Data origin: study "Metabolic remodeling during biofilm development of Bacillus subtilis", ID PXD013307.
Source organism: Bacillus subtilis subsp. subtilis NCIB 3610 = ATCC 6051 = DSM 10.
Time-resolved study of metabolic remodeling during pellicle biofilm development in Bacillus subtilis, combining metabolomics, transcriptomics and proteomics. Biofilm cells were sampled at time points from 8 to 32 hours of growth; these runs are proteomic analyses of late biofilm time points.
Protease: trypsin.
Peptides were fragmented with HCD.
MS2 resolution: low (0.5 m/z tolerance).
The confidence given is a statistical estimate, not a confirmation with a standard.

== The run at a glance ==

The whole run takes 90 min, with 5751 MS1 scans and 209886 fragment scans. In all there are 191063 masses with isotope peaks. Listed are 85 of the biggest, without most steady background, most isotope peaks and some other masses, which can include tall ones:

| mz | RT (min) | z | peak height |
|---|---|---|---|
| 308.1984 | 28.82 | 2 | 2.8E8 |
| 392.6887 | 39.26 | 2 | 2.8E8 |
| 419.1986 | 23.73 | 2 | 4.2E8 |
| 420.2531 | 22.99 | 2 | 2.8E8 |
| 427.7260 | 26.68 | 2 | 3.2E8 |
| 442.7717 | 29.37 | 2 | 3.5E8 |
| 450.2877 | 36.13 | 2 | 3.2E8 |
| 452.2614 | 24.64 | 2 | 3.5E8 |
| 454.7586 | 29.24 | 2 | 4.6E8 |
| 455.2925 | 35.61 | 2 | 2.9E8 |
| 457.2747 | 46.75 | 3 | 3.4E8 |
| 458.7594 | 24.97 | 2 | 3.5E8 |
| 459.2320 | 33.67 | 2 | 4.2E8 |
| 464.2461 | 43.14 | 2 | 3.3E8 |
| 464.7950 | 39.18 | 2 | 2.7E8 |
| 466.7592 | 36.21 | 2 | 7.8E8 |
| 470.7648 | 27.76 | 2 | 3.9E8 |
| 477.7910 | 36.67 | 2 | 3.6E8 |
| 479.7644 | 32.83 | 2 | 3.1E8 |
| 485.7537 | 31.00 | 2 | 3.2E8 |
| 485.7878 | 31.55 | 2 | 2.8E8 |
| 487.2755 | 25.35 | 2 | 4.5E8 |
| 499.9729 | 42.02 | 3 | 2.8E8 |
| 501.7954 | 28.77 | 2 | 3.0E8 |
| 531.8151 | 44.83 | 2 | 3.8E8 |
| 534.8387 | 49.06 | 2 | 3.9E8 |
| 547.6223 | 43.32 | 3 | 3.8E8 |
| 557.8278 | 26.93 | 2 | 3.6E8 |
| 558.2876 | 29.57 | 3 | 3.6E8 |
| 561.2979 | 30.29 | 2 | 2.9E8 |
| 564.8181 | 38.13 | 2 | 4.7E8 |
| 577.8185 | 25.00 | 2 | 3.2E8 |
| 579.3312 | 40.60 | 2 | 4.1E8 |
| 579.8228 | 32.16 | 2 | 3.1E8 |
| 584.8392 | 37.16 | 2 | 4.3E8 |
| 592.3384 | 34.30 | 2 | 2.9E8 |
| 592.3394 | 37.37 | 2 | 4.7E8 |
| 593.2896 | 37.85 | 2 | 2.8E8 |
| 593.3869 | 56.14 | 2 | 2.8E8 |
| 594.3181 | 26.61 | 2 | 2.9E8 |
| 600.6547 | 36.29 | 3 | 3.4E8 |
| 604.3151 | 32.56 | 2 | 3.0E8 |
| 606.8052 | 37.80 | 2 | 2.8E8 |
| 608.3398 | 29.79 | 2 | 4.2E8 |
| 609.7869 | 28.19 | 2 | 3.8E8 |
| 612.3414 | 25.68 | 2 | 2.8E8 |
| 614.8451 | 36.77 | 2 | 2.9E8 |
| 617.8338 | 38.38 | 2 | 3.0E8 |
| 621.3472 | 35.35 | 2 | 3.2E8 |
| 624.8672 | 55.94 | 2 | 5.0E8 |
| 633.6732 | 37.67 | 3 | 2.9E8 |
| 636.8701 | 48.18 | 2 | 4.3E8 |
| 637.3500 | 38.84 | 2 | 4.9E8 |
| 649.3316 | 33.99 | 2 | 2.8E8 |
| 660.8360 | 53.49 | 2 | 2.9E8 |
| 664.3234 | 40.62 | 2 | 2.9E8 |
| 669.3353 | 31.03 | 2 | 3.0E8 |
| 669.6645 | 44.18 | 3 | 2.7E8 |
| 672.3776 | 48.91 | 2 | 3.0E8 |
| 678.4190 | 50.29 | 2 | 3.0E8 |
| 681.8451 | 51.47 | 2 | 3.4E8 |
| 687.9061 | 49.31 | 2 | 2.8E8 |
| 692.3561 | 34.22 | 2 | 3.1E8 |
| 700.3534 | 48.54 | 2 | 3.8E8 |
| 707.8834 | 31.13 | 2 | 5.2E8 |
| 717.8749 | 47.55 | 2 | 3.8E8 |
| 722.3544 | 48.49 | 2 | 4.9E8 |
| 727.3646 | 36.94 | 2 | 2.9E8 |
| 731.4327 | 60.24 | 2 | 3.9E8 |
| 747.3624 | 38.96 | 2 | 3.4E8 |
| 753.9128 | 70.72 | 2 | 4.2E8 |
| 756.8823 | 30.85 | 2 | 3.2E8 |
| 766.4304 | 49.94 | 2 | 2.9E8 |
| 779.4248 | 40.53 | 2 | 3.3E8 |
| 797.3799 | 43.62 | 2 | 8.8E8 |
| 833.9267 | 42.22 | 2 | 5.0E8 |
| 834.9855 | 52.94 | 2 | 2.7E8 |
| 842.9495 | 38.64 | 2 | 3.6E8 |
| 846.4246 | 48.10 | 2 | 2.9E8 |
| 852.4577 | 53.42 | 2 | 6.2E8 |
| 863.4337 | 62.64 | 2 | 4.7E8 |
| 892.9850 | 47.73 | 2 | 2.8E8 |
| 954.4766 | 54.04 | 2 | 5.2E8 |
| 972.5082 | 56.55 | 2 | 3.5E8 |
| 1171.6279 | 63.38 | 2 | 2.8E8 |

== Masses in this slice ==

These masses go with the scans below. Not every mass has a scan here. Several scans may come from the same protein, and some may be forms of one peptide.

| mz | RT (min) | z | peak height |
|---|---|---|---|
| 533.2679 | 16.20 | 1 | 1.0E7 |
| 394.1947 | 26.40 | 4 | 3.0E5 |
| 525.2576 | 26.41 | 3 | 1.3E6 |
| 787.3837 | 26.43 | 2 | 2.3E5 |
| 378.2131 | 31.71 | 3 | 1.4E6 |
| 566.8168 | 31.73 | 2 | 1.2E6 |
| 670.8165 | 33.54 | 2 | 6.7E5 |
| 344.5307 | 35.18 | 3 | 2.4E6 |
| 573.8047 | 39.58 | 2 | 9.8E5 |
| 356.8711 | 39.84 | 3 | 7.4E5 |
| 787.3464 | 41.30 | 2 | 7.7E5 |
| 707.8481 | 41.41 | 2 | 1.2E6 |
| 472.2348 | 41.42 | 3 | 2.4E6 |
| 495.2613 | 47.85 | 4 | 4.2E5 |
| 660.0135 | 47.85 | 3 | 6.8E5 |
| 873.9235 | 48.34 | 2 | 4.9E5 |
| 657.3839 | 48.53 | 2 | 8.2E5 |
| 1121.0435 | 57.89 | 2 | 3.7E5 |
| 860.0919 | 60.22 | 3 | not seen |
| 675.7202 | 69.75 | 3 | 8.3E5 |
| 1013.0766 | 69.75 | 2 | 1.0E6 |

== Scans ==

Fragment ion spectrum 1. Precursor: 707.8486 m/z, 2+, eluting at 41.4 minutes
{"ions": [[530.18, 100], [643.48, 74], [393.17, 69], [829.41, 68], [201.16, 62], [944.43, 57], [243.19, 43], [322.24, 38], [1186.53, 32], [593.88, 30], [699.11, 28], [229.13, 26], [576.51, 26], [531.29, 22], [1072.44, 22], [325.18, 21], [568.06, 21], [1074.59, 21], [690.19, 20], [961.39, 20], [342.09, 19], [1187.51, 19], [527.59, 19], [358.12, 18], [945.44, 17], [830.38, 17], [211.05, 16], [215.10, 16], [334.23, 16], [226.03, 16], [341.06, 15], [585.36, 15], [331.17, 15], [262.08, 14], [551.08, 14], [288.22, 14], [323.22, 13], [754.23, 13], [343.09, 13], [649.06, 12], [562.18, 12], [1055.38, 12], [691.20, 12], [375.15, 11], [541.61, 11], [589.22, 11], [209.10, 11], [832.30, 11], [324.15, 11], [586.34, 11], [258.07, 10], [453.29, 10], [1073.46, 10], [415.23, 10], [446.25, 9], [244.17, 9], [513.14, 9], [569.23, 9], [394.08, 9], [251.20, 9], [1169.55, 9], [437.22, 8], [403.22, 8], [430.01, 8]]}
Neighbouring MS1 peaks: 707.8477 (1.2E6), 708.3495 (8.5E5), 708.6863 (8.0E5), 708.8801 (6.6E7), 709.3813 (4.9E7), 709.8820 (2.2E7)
Potential peptides:
- EVNQDWLHAFR: 99%
From: Glycine oxidase (thiO, O31616)
Labelled peaks: 201.16 is a2, 211.05 is b2-18, 229.13 is b2, 322.24 is y2, 325.18 is b3-18, 375.15 is y3-18, 393.17 is y3, 394.08 is y3 M+1, 415.23 is y6^2+, 453.29 is b4-18, 513.14 is y4-17, 530.18 is y4, 531.29 is y4 M+1, 593.88 is y9^2+, 643.48 is y5, 699.11 is precursor-18^2+, 754.23 is b6-18, 829.41 is y6, 830.38 is y6 M+1, 944.43 is y7, 945.44 is y7 M+1, 1072.44 is y8, 1073.46 is y8 M+1, 1169.55 is y9-17, 1186.53 is y9, 1187.51 is y9 M+1

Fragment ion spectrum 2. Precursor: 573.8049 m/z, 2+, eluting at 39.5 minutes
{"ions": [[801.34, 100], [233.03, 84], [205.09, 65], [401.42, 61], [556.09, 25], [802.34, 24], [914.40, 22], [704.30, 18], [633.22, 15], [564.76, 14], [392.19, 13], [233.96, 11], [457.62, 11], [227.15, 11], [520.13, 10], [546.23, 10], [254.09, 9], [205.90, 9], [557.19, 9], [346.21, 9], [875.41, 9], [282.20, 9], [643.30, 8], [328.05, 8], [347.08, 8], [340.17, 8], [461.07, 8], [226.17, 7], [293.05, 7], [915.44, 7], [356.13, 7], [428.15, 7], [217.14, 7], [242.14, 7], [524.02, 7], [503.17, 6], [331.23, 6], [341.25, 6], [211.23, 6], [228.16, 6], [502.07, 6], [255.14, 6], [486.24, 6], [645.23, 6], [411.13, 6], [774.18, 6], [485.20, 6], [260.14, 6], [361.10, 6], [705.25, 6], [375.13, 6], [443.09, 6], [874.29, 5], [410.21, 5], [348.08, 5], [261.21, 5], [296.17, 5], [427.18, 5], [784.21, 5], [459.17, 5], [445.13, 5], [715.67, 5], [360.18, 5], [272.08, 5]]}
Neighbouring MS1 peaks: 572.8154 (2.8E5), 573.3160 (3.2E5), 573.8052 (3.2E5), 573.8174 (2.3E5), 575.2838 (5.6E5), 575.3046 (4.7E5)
Potential peptides:
- TMLPAIQNMK: 99%
From: Glycine oxidase (thiO, O31616)
Labelled peaks: 205.09 is a2, 233.03 is b2, 260.14 is y2-18, 328.05 is b3-18, 346.21 is b3, 375.13 is y3-17, 392.19 is y3, 401.42 is y7^2+, 443.09 is b4, 457.62 is y8^2+, 486.24 is a5, 503.17 is y4-17, 520.13 is y4, 564.76 is precursor-18^2+, 633.22 is y5, 704.30 is y6, 705.25 is y6 M+1, 801.34 is y7, 802.34 is y7 M+1, 914.40 is y8, 915.44 is y8 M+1

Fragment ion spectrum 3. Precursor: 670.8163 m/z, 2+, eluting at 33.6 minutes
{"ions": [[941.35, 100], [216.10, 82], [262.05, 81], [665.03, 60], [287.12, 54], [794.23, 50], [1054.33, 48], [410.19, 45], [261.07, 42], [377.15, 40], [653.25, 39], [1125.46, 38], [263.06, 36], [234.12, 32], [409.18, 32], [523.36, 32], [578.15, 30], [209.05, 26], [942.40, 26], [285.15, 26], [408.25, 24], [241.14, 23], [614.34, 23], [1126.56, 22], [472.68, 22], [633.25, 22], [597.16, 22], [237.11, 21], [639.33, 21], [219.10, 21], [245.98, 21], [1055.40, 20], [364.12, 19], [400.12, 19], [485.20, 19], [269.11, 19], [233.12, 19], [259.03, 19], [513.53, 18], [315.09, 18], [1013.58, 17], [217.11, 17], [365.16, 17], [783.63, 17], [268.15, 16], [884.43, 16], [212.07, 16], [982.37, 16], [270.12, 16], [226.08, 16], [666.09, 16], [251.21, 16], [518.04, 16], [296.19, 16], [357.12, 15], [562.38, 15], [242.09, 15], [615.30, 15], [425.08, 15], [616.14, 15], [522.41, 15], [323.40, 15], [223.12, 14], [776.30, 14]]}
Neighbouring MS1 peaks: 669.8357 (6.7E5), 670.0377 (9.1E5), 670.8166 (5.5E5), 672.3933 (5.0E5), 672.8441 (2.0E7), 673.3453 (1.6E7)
Potential peptides:
- NTALFESGTMGGR: 99%
From: Glycine oxidase (thiO, O31616)
Labelled peaks: 216.10 is b2, 259.03 is a3, 269.11 is b3-18, 287.12 is b3, 400.12 is b4, 578.15 is y6, 665.03 is y7, 666.09 is y7 M+1, 794.23 is y8, 941.35 is y9, 942.40 is y9 M+1, 1054.33 is y10, 1055.40 is y10 M+1, 1125.46 is y11, 1126.56 is y11 M+1

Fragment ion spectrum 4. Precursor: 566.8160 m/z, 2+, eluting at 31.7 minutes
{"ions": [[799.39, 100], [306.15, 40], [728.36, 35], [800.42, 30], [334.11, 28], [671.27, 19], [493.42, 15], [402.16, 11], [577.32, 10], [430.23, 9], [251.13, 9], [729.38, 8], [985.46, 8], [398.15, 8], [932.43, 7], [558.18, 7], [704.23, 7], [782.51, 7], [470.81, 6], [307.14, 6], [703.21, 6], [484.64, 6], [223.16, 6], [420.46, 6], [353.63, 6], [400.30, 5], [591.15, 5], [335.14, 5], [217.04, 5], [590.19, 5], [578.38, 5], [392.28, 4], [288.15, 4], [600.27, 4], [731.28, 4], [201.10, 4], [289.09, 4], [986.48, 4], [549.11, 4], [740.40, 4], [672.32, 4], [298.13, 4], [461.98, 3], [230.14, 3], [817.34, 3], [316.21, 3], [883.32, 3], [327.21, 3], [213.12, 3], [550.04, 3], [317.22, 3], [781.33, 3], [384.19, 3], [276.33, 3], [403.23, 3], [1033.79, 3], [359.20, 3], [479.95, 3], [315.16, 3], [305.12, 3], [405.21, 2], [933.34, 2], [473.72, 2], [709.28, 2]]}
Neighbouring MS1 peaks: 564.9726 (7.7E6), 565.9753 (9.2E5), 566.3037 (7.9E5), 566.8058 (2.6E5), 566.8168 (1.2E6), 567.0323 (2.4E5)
Potential peptides:
- FWAGLRPGTK: 99%
From: Glycine oxidase (thiO, O31616)
Labelled peaks: 230.14 is y2-18, 305.12 is y3, 306.15 is a2, 334.11 is b2, 384.19 is y4-18, 402.16 is y4, 403.23 is y4 M+1, 405.21 is b3, 493.42 is y9^2+, 671.27 is y6, 672.32 is y6 M+1, 728.36 is y7, 729.38 is y7 M+1, 731.28 is b6, 781.33 is y8-18, 799.39 is y8, 800.42 is y8 M+1, 985.46 is y9, 986.48 is b9

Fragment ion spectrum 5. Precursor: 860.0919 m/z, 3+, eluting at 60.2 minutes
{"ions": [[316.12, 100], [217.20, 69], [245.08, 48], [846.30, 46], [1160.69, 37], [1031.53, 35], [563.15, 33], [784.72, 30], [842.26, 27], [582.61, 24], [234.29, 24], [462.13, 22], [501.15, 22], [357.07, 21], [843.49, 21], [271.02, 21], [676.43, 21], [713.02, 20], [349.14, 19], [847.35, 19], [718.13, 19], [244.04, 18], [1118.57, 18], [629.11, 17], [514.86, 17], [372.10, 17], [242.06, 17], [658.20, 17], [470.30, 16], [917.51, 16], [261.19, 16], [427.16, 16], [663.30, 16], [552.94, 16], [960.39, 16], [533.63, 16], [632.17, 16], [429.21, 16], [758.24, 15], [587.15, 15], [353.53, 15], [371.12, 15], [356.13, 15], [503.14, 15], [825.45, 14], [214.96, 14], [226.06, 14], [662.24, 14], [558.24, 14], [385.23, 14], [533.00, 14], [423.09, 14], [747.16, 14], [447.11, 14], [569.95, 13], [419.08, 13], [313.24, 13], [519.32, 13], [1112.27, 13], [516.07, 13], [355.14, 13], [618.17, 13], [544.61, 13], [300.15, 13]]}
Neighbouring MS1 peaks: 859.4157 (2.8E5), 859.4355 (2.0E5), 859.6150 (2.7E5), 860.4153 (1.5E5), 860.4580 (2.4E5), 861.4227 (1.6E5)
Potential peptides: unidentified

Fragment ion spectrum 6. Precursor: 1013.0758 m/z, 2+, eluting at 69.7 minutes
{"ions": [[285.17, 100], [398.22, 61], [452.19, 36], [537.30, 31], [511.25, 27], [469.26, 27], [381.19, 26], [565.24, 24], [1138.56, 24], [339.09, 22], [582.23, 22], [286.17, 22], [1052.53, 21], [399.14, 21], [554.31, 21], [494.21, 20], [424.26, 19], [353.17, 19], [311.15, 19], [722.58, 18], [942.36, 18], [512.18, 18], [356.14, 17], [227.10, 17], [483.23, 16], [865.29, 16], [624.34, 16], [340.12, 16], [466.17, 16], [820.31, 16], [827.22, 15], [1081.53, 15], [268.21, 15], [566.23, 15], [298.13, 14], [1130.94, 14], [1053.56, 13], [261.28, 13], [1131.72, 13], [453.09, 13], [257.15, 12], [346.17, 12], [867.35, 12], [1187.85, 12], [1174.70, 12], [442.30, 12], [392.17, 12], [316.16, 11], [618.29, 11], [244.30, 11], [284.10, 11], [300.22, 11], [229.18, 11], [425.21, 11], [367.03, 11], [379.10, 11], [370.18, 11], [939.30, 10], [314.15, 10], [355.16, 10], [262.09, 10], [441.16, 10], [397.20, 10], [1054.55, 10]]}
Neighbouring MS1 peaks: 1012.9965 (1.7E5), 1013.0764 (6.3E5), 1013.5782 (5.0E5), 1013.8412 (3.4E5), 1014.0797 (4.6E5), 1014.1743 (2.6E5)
Potential peptides:
- NGILLAPATGALISDLIMNK: 90%
From: Glycine oxidase (thiO, O31616)
Labelled peaks: 257.15 is a3, 261.28 is y2, 268.21 is b3-17, 285.17 is b3, 370.18 is a4, 381.19 is b4-17, 392.17 is y3, 398.22 is b4, 399.14 is b4 M+1, 483.23 is a5, 494.21 is b5-17, 511.25 is b5, 554.31 is a6, 565.24 is b6-17, 582.23 is b6, 618.29 is y5, 722.58 is y14^2+ or a8, 820.31 is y7, 1174.70 is y11

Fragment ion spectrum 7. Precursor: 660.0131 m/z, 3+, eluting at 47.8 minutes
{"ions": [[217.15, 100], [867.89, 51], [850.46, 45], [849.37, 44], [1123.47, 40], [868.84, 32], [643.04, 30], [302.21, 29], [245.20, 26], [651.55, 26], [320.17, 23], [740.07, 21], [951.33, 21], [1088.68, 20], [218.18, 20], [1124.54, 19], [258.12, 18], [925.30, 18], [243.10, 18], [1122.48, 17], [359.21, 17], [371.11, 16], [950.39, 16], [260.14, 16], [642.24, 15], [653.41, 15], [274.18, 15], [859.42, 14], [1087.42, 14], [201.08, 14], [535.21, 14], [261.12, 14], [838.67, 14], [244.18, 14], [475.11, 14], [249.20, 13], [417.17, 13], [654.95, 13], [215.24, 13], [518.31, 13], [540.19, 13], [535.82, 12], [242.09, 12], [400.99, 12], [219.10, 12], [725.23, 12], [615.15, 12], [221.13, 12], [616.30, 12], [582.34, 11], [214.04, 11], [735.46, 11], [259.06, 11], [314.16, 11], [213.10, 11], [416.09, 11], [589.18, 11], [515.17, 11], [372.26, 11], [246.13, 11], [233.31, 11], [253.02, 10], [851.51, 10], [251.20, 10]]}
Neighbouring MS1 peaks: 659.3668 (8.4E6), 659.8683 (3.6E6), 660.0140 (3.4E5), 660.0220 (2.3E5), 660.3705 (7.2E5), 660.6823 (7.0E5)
Potential peptides:
- MLGAEIFEHTPVLHVER: 98%
From: Glycine oxidase (thiO, O31616)
Labelled peaks: 217.15 is a2, 245.20 is b2, 274.18 is a3, 302.21 is b3, 540.19 is y4, 615.15 is b6, 653.41 is y5, 849.37 is y7, 867.89 is y15^2+, 950.39 is y8, 1087.42 is y9

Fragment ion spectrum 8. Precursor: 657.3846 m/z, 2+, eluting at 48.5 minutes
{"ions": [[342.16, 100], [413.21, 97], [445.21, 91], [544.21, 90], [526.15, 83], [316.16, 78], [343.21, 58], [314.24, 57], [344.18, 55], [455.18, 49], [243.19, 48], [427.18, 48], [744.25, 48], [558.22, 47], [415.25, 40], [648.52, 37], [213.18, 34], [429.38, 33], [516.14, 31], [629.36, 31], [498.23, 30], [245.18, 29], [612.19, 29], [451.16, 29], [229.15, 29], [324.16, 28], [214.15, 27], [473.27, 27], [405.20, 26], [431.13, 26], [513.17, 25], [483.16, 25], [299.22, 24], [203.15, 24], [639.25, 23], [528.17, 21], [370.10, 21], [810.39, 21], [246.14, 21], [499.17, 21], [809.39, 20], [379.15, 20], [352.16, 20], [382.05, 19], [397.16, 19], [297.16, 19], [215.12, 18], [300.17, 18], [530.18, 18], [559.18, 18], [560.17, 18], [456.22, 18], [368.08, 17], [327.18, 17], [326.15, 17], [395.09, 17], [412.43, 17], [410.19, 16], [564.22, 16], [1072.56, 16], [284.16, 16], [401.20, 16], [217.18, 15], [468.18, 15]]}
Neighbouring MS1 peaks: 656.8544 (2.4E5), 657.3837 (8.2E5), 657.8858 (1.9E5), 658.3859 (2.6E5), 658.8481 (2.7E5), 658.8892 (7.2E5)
Potential peptides:
- QLGLNNAFLPVK: 90%
From: Glycine oxidase (thiO, O31616)
Labelled peaks: 229.15 is y2-17, 299.22 is b3, 326.15 is y3-17, 395.09 is b4-17 or y7^2+, 412.43 is b4, 526.15 is b5, 648.52 is precursor-18^2+, 1072.56 is y10

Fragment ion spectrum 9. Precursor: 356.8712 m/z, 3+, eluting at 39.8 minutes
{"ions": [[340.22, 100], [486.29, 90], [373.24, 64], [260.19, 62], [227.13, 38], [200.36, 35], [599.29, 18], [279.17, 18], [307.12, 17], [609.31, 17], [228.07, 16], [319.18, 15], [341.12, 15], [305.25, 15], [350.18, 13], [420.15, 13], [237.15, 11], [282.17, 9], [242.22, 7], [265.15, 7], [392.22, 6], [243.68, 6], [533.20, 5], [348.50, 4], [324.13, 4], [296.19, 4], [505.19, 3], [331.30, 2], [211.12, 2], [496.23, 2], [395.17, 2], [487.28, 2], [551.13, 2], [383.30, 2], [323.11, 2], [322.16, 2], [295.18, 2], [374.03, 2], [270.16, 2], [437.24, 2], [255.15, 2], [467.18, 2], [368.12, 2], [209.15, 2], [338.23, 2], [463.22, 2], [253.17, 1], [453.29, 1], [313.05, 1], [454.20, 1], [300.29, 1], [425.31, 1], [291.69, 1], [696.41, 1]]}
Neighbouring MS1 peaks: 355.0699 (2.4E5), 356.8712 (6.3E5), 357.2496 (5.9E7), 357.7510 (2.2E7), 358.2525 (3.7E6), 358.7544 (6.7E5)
Potential peptides: unknown

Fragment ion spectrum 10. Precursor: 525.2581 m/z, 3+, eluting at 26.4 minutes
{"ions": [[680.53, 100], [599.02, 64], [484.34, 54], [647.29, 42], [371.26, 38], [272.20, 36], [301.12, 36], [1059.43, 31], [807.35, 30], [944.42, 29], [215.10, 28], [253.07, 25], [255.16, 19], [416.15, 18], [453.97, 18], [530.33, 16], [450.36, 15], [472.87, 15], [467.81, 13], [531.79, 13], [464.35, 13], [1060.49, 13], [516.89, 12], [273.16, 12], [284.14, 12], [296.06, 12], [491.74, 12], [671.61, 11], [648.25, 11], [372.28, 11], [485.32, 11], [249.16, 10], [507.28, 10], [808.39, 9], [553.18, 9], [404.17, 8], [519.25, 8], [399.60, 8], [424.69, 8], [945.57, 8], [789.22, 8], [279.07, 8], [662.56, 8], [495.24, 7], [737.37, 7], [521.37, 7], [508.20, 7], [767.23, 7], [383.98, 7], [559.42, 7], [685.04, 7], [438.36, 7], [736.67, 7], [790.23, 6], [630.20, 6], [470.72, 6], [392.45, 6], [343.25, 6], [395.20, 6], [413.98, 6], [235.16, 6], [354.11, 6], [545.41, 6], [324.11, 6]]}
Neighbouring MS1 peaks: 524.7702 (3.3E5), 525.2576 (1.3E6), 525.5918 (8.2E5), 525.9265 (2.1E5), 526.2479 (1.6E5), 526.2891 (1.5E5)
Potential peptides:
- TLYHDHC(cam)YIVPR: 99%
From: Glycine oxidase (thiO, O31616)
Labelled peaks: 215.10 is b2, 255.16 is y2-17, 272.20 is y2, 324.11 is y5^2+, 371.26 is y3, 372.28 is y3 M+1, 399.60 is y9^3+, 404.17 is y6^2+, 453.97 is y10^3+, 464.35 is b7^2+, 472.87 is y7^2+, 484.34 is y4, 485.32 is y4 M+1, 491.74 is y11^3+, 519.25 is precursor-18^3+, 521.37 is y8-18^2+, 530.33 is y8^2+, 599.02 is y9^2+, 630.20 is b5, 647.29 is y5, 648.25 is y5 M+1, 680.53 is y10^2+, 736.67 is y11^2+, 767.23 is b6, 807.35 is y6, 808.39 is y6 M+1, 944.42 is y7, 945.57 is y7 M+1, 1059.43 is y8, 1060.49 is y8 M+1

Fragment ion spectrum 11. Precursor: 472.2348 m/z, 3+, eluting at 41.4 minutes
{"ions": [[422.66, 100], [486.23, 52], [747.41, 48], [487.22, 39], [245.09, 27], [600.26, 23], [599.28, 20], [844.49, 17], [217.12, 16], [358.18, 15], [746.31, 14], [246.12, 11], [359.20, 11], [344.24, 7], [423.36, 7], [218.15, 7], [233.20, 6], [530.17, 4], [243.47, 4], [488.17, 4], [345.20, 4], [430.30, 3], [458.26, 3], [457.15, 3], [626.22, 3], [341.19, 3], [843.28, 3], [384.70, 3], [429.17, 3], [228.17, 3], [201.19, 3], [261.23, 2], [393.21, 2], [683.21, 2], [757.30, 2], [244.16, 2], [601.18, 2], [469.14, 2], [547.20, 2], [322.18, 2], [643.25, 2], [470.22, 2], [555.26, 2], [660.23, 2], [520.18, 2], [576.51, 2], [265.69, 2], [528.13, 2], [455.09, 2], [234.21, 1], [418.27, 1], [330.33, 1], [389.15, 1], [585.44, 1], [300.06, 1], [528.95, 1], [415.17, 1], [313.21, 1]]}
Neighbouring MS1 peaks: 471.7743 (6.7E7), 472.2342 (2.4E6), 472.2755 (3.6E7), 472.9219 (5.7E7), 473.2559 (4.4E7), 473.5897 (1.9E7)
Potential peptides:
- EVNQDWLHAFR: 90%
From: Glycine oxidase (thiO, O31616)
Labelled peaks: 201.19 is a2, 358.18 is y8^3+, 393.21 is y3, 530.17 is y4, 547.20 is b9^2+

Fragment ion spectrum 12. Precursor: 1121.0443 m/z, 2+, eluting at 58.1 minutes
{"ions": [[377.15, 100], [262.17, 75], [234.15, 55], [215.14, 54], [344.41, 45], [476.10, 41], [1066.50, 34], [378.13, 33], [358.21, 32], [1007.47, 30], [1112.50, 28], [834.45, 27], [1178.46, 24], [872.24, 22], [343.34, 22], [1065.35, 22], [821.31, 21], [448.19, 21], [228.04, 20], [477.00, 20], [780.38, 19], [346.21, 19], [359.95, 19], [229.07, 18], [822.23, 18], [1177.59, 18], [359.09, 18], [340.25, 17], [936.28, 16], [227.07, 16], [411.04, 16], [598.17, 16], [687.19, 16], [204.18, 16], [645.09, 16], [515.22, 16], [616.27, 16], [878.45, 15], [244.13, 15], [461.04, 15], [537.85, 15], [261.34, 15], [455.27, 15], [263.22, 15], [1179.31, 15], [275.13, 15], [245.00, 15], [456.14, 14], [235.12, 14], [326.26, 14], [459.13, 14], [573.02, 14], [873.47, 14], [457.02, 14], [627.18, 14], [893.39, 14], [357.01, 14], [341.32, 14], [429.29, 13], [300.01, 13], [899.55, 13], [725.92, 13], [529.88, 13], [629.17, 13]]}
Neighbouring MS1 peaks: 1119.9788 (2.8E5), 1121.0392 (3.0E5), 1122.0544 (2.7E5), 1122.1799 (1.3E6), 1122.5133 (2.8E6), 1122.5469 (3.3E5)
Potential peptides: unknown

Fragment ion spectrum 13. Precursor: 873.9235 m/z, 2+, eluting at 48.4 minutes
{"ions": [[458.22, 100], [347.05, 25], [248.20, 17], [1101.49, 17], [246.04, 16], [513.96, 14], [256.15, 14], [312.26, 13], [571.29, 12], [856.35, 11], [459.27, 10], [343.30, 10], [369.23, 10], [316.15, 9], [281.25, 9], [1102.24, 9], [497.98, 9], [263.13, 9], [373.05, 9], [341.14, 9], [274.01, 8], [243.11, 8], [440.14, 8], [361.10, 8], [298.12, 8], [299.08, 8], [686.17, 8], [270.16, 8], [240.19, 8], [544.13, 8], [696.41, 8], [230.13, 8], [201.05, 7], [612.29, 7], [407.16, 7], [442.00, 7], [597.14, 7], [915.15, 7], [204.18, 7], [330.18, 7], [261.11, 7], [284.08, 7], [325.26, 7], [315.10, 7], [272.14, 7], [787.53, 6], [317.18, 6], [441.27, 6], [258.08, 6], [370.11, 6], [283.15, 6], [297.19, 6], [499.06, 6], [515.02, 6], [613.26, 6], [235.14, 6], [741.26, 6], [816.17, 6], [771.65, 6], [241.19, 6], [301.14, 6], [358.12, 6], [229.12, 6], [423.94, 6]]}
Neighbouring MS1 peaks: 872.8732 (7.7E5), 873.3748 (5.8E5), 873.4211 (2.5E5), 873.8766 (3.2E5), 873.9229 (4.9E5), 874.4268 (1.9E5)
Potential peptides:
- GEC(cam)LSVWNDDIPLTK: 99%
From: Glycine oxidase (thiO, O31616)
Labelled peaks: 230.13 is y2-18, 248.20 is y2, 347.05 is b3, 361.10 is y3, 440.14 is y4-18, 458.22 is y4, 459.27 is y4 M+1, 571.29 is y5, 1101.49 is y9

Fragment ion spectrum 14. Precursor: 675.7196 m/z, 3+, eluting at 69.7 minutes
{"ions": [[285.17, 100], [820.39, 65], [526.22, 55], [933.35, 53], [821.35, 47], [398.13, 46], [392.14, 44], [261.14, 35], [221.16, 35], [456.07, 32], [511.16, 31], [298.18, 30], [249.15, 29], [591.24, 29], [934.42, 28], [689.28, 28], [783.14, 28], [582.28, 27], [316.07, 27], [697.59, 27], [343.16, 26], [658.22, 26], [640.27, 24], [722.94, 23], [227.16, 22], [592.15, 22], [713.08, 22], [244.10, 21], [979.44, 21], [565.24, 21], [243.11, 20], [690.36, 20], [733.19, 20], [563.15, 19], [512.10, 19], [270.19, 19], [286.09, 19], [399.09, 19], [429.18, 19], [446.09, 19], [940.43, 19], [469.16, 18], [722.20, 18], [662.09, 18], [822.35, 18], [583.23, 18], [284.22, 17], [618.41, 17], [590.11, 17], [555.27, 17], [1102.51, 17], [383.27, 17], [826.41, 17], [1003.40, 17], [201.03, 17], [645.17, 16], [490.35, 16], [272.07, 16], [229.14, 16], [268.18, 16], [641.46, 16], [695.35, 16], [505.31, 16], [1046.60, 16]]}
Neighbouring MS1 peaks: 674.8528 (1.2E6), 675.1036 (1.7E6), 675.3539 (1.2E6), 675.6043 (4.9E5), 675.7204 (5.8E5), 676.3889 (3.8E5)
Same neutral mass as scan 6, in a different charge state and at about the same time. The peaks in common include scan 6's b3, b4, b5, b6, y2, y3, y5 and y7.
Potential peptides:
- NGILLAPATGALISDLIMNK: 99%
From: Glycine oxidase (thiO, O31616)
Labelled peaks: 243.11 is y2-18, 244.10 is y2-17, 261.14 is y2, 285.17 is b3, 392.14 is y3, 398.13 is b4, 490.35 is b11^2+, 505.31 is y4, 511.16 is b5, 565.24 is b6-17, 582.28 is b6, 618.41 is y5, 695.35 is b15-18^2+, 733.19 is y6, 820.39 is y7, 933.35 is y8, 934.42 is y8 M+1, 940.43 is b19^2+, 979.44 is b11, 1046.60 is y9

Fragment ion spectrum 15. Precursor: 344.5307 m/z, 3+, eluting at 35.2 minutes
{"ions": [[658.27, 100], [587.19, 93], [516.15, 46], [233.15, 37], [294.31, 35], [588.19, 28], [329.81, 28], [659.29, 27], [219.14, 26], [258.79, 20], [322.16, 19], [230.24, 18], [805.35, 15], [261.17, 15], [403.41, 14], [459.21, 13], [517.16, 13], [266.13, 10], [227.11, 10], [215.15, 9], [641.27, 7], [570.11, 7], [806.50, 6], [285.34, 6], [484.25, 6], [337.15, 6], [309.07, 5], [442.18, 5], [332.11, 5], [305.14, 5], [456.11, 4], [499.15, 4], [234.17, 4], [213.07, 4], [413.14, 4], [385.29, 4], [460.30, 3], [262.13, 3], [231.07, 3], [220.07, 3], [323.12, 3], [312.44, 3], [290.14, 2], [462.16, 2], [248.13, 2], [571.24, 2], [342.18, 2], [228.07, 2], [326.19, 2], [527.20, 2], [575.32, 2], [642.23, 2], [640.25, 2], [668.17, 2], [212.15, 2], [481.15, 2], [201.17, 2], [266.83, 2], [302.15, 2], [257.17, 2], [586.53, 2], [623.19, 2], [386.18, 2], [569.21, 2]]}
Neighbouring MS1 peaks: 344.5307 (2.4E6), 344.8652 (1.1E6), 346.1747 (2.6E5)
Potential peptides:
- ILFAAGHFR: 99%
From: Glycine oxidase (thiO, O31616)
Labelled peaks: 227.11 is b2, 230.24 is y3^2+, 258.79 is b5^2+ or y4^2+, 294.31 is y5^2+, 305.14 is y2-17, 322.16 is y2, 329.81 is y6^2+, 403.41 is y7^2+, 442.18 is y3-17, 459.21 is y3, 460.30 is y3 M+1, 516.15 is y4, 517.16 is y4 M+1, 587.19 is y5, 588.19 is y5 M+1, 641.27 is y6-17, 642.23 is y6-17 M+1, 658.27 is y6, 659.29 is y6 M+1, 805.35 is y7, 806.50 is y7 M+1

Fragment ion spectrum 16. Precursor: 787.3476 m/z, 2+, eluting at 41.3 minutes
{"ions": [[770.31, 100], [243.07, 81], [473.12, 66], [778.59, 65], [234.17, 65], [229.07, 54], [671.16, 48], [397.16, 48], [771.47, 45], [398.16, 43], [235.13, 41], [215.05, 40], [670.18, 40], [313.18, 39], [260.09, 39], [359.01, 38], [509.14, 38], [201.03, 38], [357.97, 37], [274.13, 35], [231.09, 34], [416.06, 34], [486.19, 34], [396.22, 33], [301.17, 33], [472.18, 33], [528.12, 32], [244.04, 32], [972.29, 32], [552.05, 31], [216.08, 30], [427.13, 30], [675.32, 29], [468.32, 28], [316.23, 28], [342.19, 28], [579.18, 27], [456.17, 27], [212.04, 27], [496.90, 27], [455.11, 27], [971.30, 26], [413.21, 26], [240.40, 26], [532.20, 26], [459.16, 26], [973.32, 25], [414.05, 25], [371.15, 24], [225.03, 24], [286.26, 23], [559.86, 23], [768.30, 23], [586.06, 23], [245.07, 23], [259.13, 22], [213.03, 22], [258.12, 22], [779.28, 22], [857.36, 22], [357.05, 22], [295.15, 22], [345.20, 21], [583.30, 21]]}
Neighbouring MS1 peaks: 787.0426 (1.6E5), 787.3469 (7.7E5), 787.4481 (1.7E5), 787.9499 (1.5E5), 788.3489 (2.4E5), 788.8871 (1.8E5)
Potential peptides:
- QMDDLDSVSWYSK: 99%
From: Glycine oxidase (thiO, O31616)
Labelled peaks: 234.17 is y2, 243.07 is b2-17, 260.09 is b2, 357.05 is b3-18, 397.16 is y3, 472.18 is b4-18, 473.12 is b4-17, 486.19 is y8^2+, 583.30 is y4, 586.06 is b5-17, 670.18 is y5, 778.59 is precursor-18^2+, 971.30 is y8

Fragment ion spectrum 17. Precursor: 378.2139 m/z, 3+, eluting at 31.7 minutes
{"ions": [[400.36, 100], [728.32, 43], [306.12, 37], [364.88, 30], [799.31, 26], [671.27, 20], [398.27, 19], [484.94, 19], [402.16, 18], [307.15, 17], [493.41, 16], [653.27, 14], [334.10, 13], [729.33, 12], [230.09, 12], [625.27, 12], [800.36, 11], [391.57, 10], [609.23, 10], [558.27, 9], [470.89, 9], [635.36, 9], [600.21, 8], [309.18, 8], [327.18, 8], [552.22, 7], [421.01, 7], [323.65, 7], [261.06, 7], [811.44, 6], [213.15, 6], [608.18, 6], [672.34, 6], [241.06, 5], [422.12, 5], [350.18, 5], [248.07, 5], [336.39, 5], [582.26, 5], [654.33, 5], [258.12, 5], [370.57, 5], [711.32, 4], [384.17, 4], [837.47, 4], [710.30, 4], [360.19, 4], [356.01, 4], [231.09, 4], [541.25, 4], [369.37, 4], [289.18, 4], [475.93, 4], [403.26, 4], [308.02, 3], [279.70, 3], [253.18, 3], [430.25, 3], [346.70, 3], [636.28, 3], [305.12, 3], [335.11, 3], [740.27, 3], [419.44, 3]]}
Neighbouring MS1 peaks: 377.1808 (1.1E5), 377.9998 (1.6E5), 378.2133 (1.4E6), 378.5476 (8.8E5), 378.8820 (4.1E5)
Same neutral mass as scan 4, in a different charge state and at about the same time. The peaks in common include scan 4's b2, y3, y4, y6, y7, y8 and y9^2+.
Potential peptides:
- FWAGLRPGTK: 99%
From: Glycine oxidase (thiO, O31616)
Labelled peaks: 230.09 is y2-18, 248.07 is y2, 305.12 is y3, 306.12 is a2, 334.10 is b2, 364.88 is y7^2+, 384.17 is y4-18, 400.36 is y8^2+, 402.16 is y4, 403.26 is y4 M+1, 493.41 is y9^2+, 558.27 is y5, 671.27 is y6, 672.34 is y6 M+1, 728.32 is y7, 729.33 is y7 M+1, 799.31 is y8, 800.36 is y8 M+1

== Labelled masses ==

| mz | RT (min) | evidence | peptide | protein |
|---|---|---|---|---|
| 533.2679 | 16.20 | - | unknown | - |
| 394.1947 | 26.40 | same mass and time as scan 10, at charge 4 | TLYHDHC(cam)YIVPR | thiO |
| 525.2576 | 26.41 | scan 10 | TLYHDHC(cam)YIVPR | thiO |
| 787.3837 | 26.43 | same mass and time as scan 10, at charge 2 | TLYHDHC(cam)YIVPR | thiO |
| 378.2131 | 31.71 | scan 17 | FWAGLRPGTK | thiO |
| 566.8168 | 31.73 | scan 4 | FWAGLRPGTK | thiO |
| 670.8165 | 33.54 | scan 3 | NTALFESGTMGGR | thiO |
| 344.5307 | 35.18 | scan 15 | ILFAAGHFR | thiO |
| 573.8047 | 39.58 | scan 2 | TMLPAIQNMK | thiO |
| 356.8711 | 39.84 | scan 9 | unknown | - |
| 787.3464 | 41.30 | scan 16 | QMDDLDSVSWYSK | thiO |
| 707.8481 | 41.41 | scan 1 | EVNQDWLHAFR | thiO |
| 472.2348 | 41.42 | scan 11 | EVNQDWLHAFR | thiO |
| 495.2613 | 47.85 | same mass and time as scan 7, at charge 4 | MLGAEIFEHTPVLHVER | thiO |
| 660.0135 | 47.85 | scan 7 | MLGAEIFEHTPVLHVER | thiO |
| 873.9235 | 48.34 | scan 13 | GEC(cam)LSVWNDDIPLTK | thiO |
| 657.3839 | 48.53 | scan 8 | QLGLNNAFLPVK | thiO |
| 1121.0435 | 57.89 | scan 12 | unknown | - |
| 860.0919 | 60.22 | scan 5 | unknown | - |
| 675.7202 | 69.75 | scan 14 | NGILLAPATGALISDLIMNK | thiO |
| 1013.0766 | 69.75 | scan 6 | NGILLAPATGALISDLIMNK | thiO |

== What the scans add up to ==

- Scans 1, 2, 3, 4, 6, 7, 8, 10, 11, 13, 14, 15, 16 and 17: 11 peptides of Glycine oxidase (thiO, O31616). These scans cover residues 29-41, 110-122, 163-179, 212-250, 284-293, 297-306 and 321-360 of its 369 residues.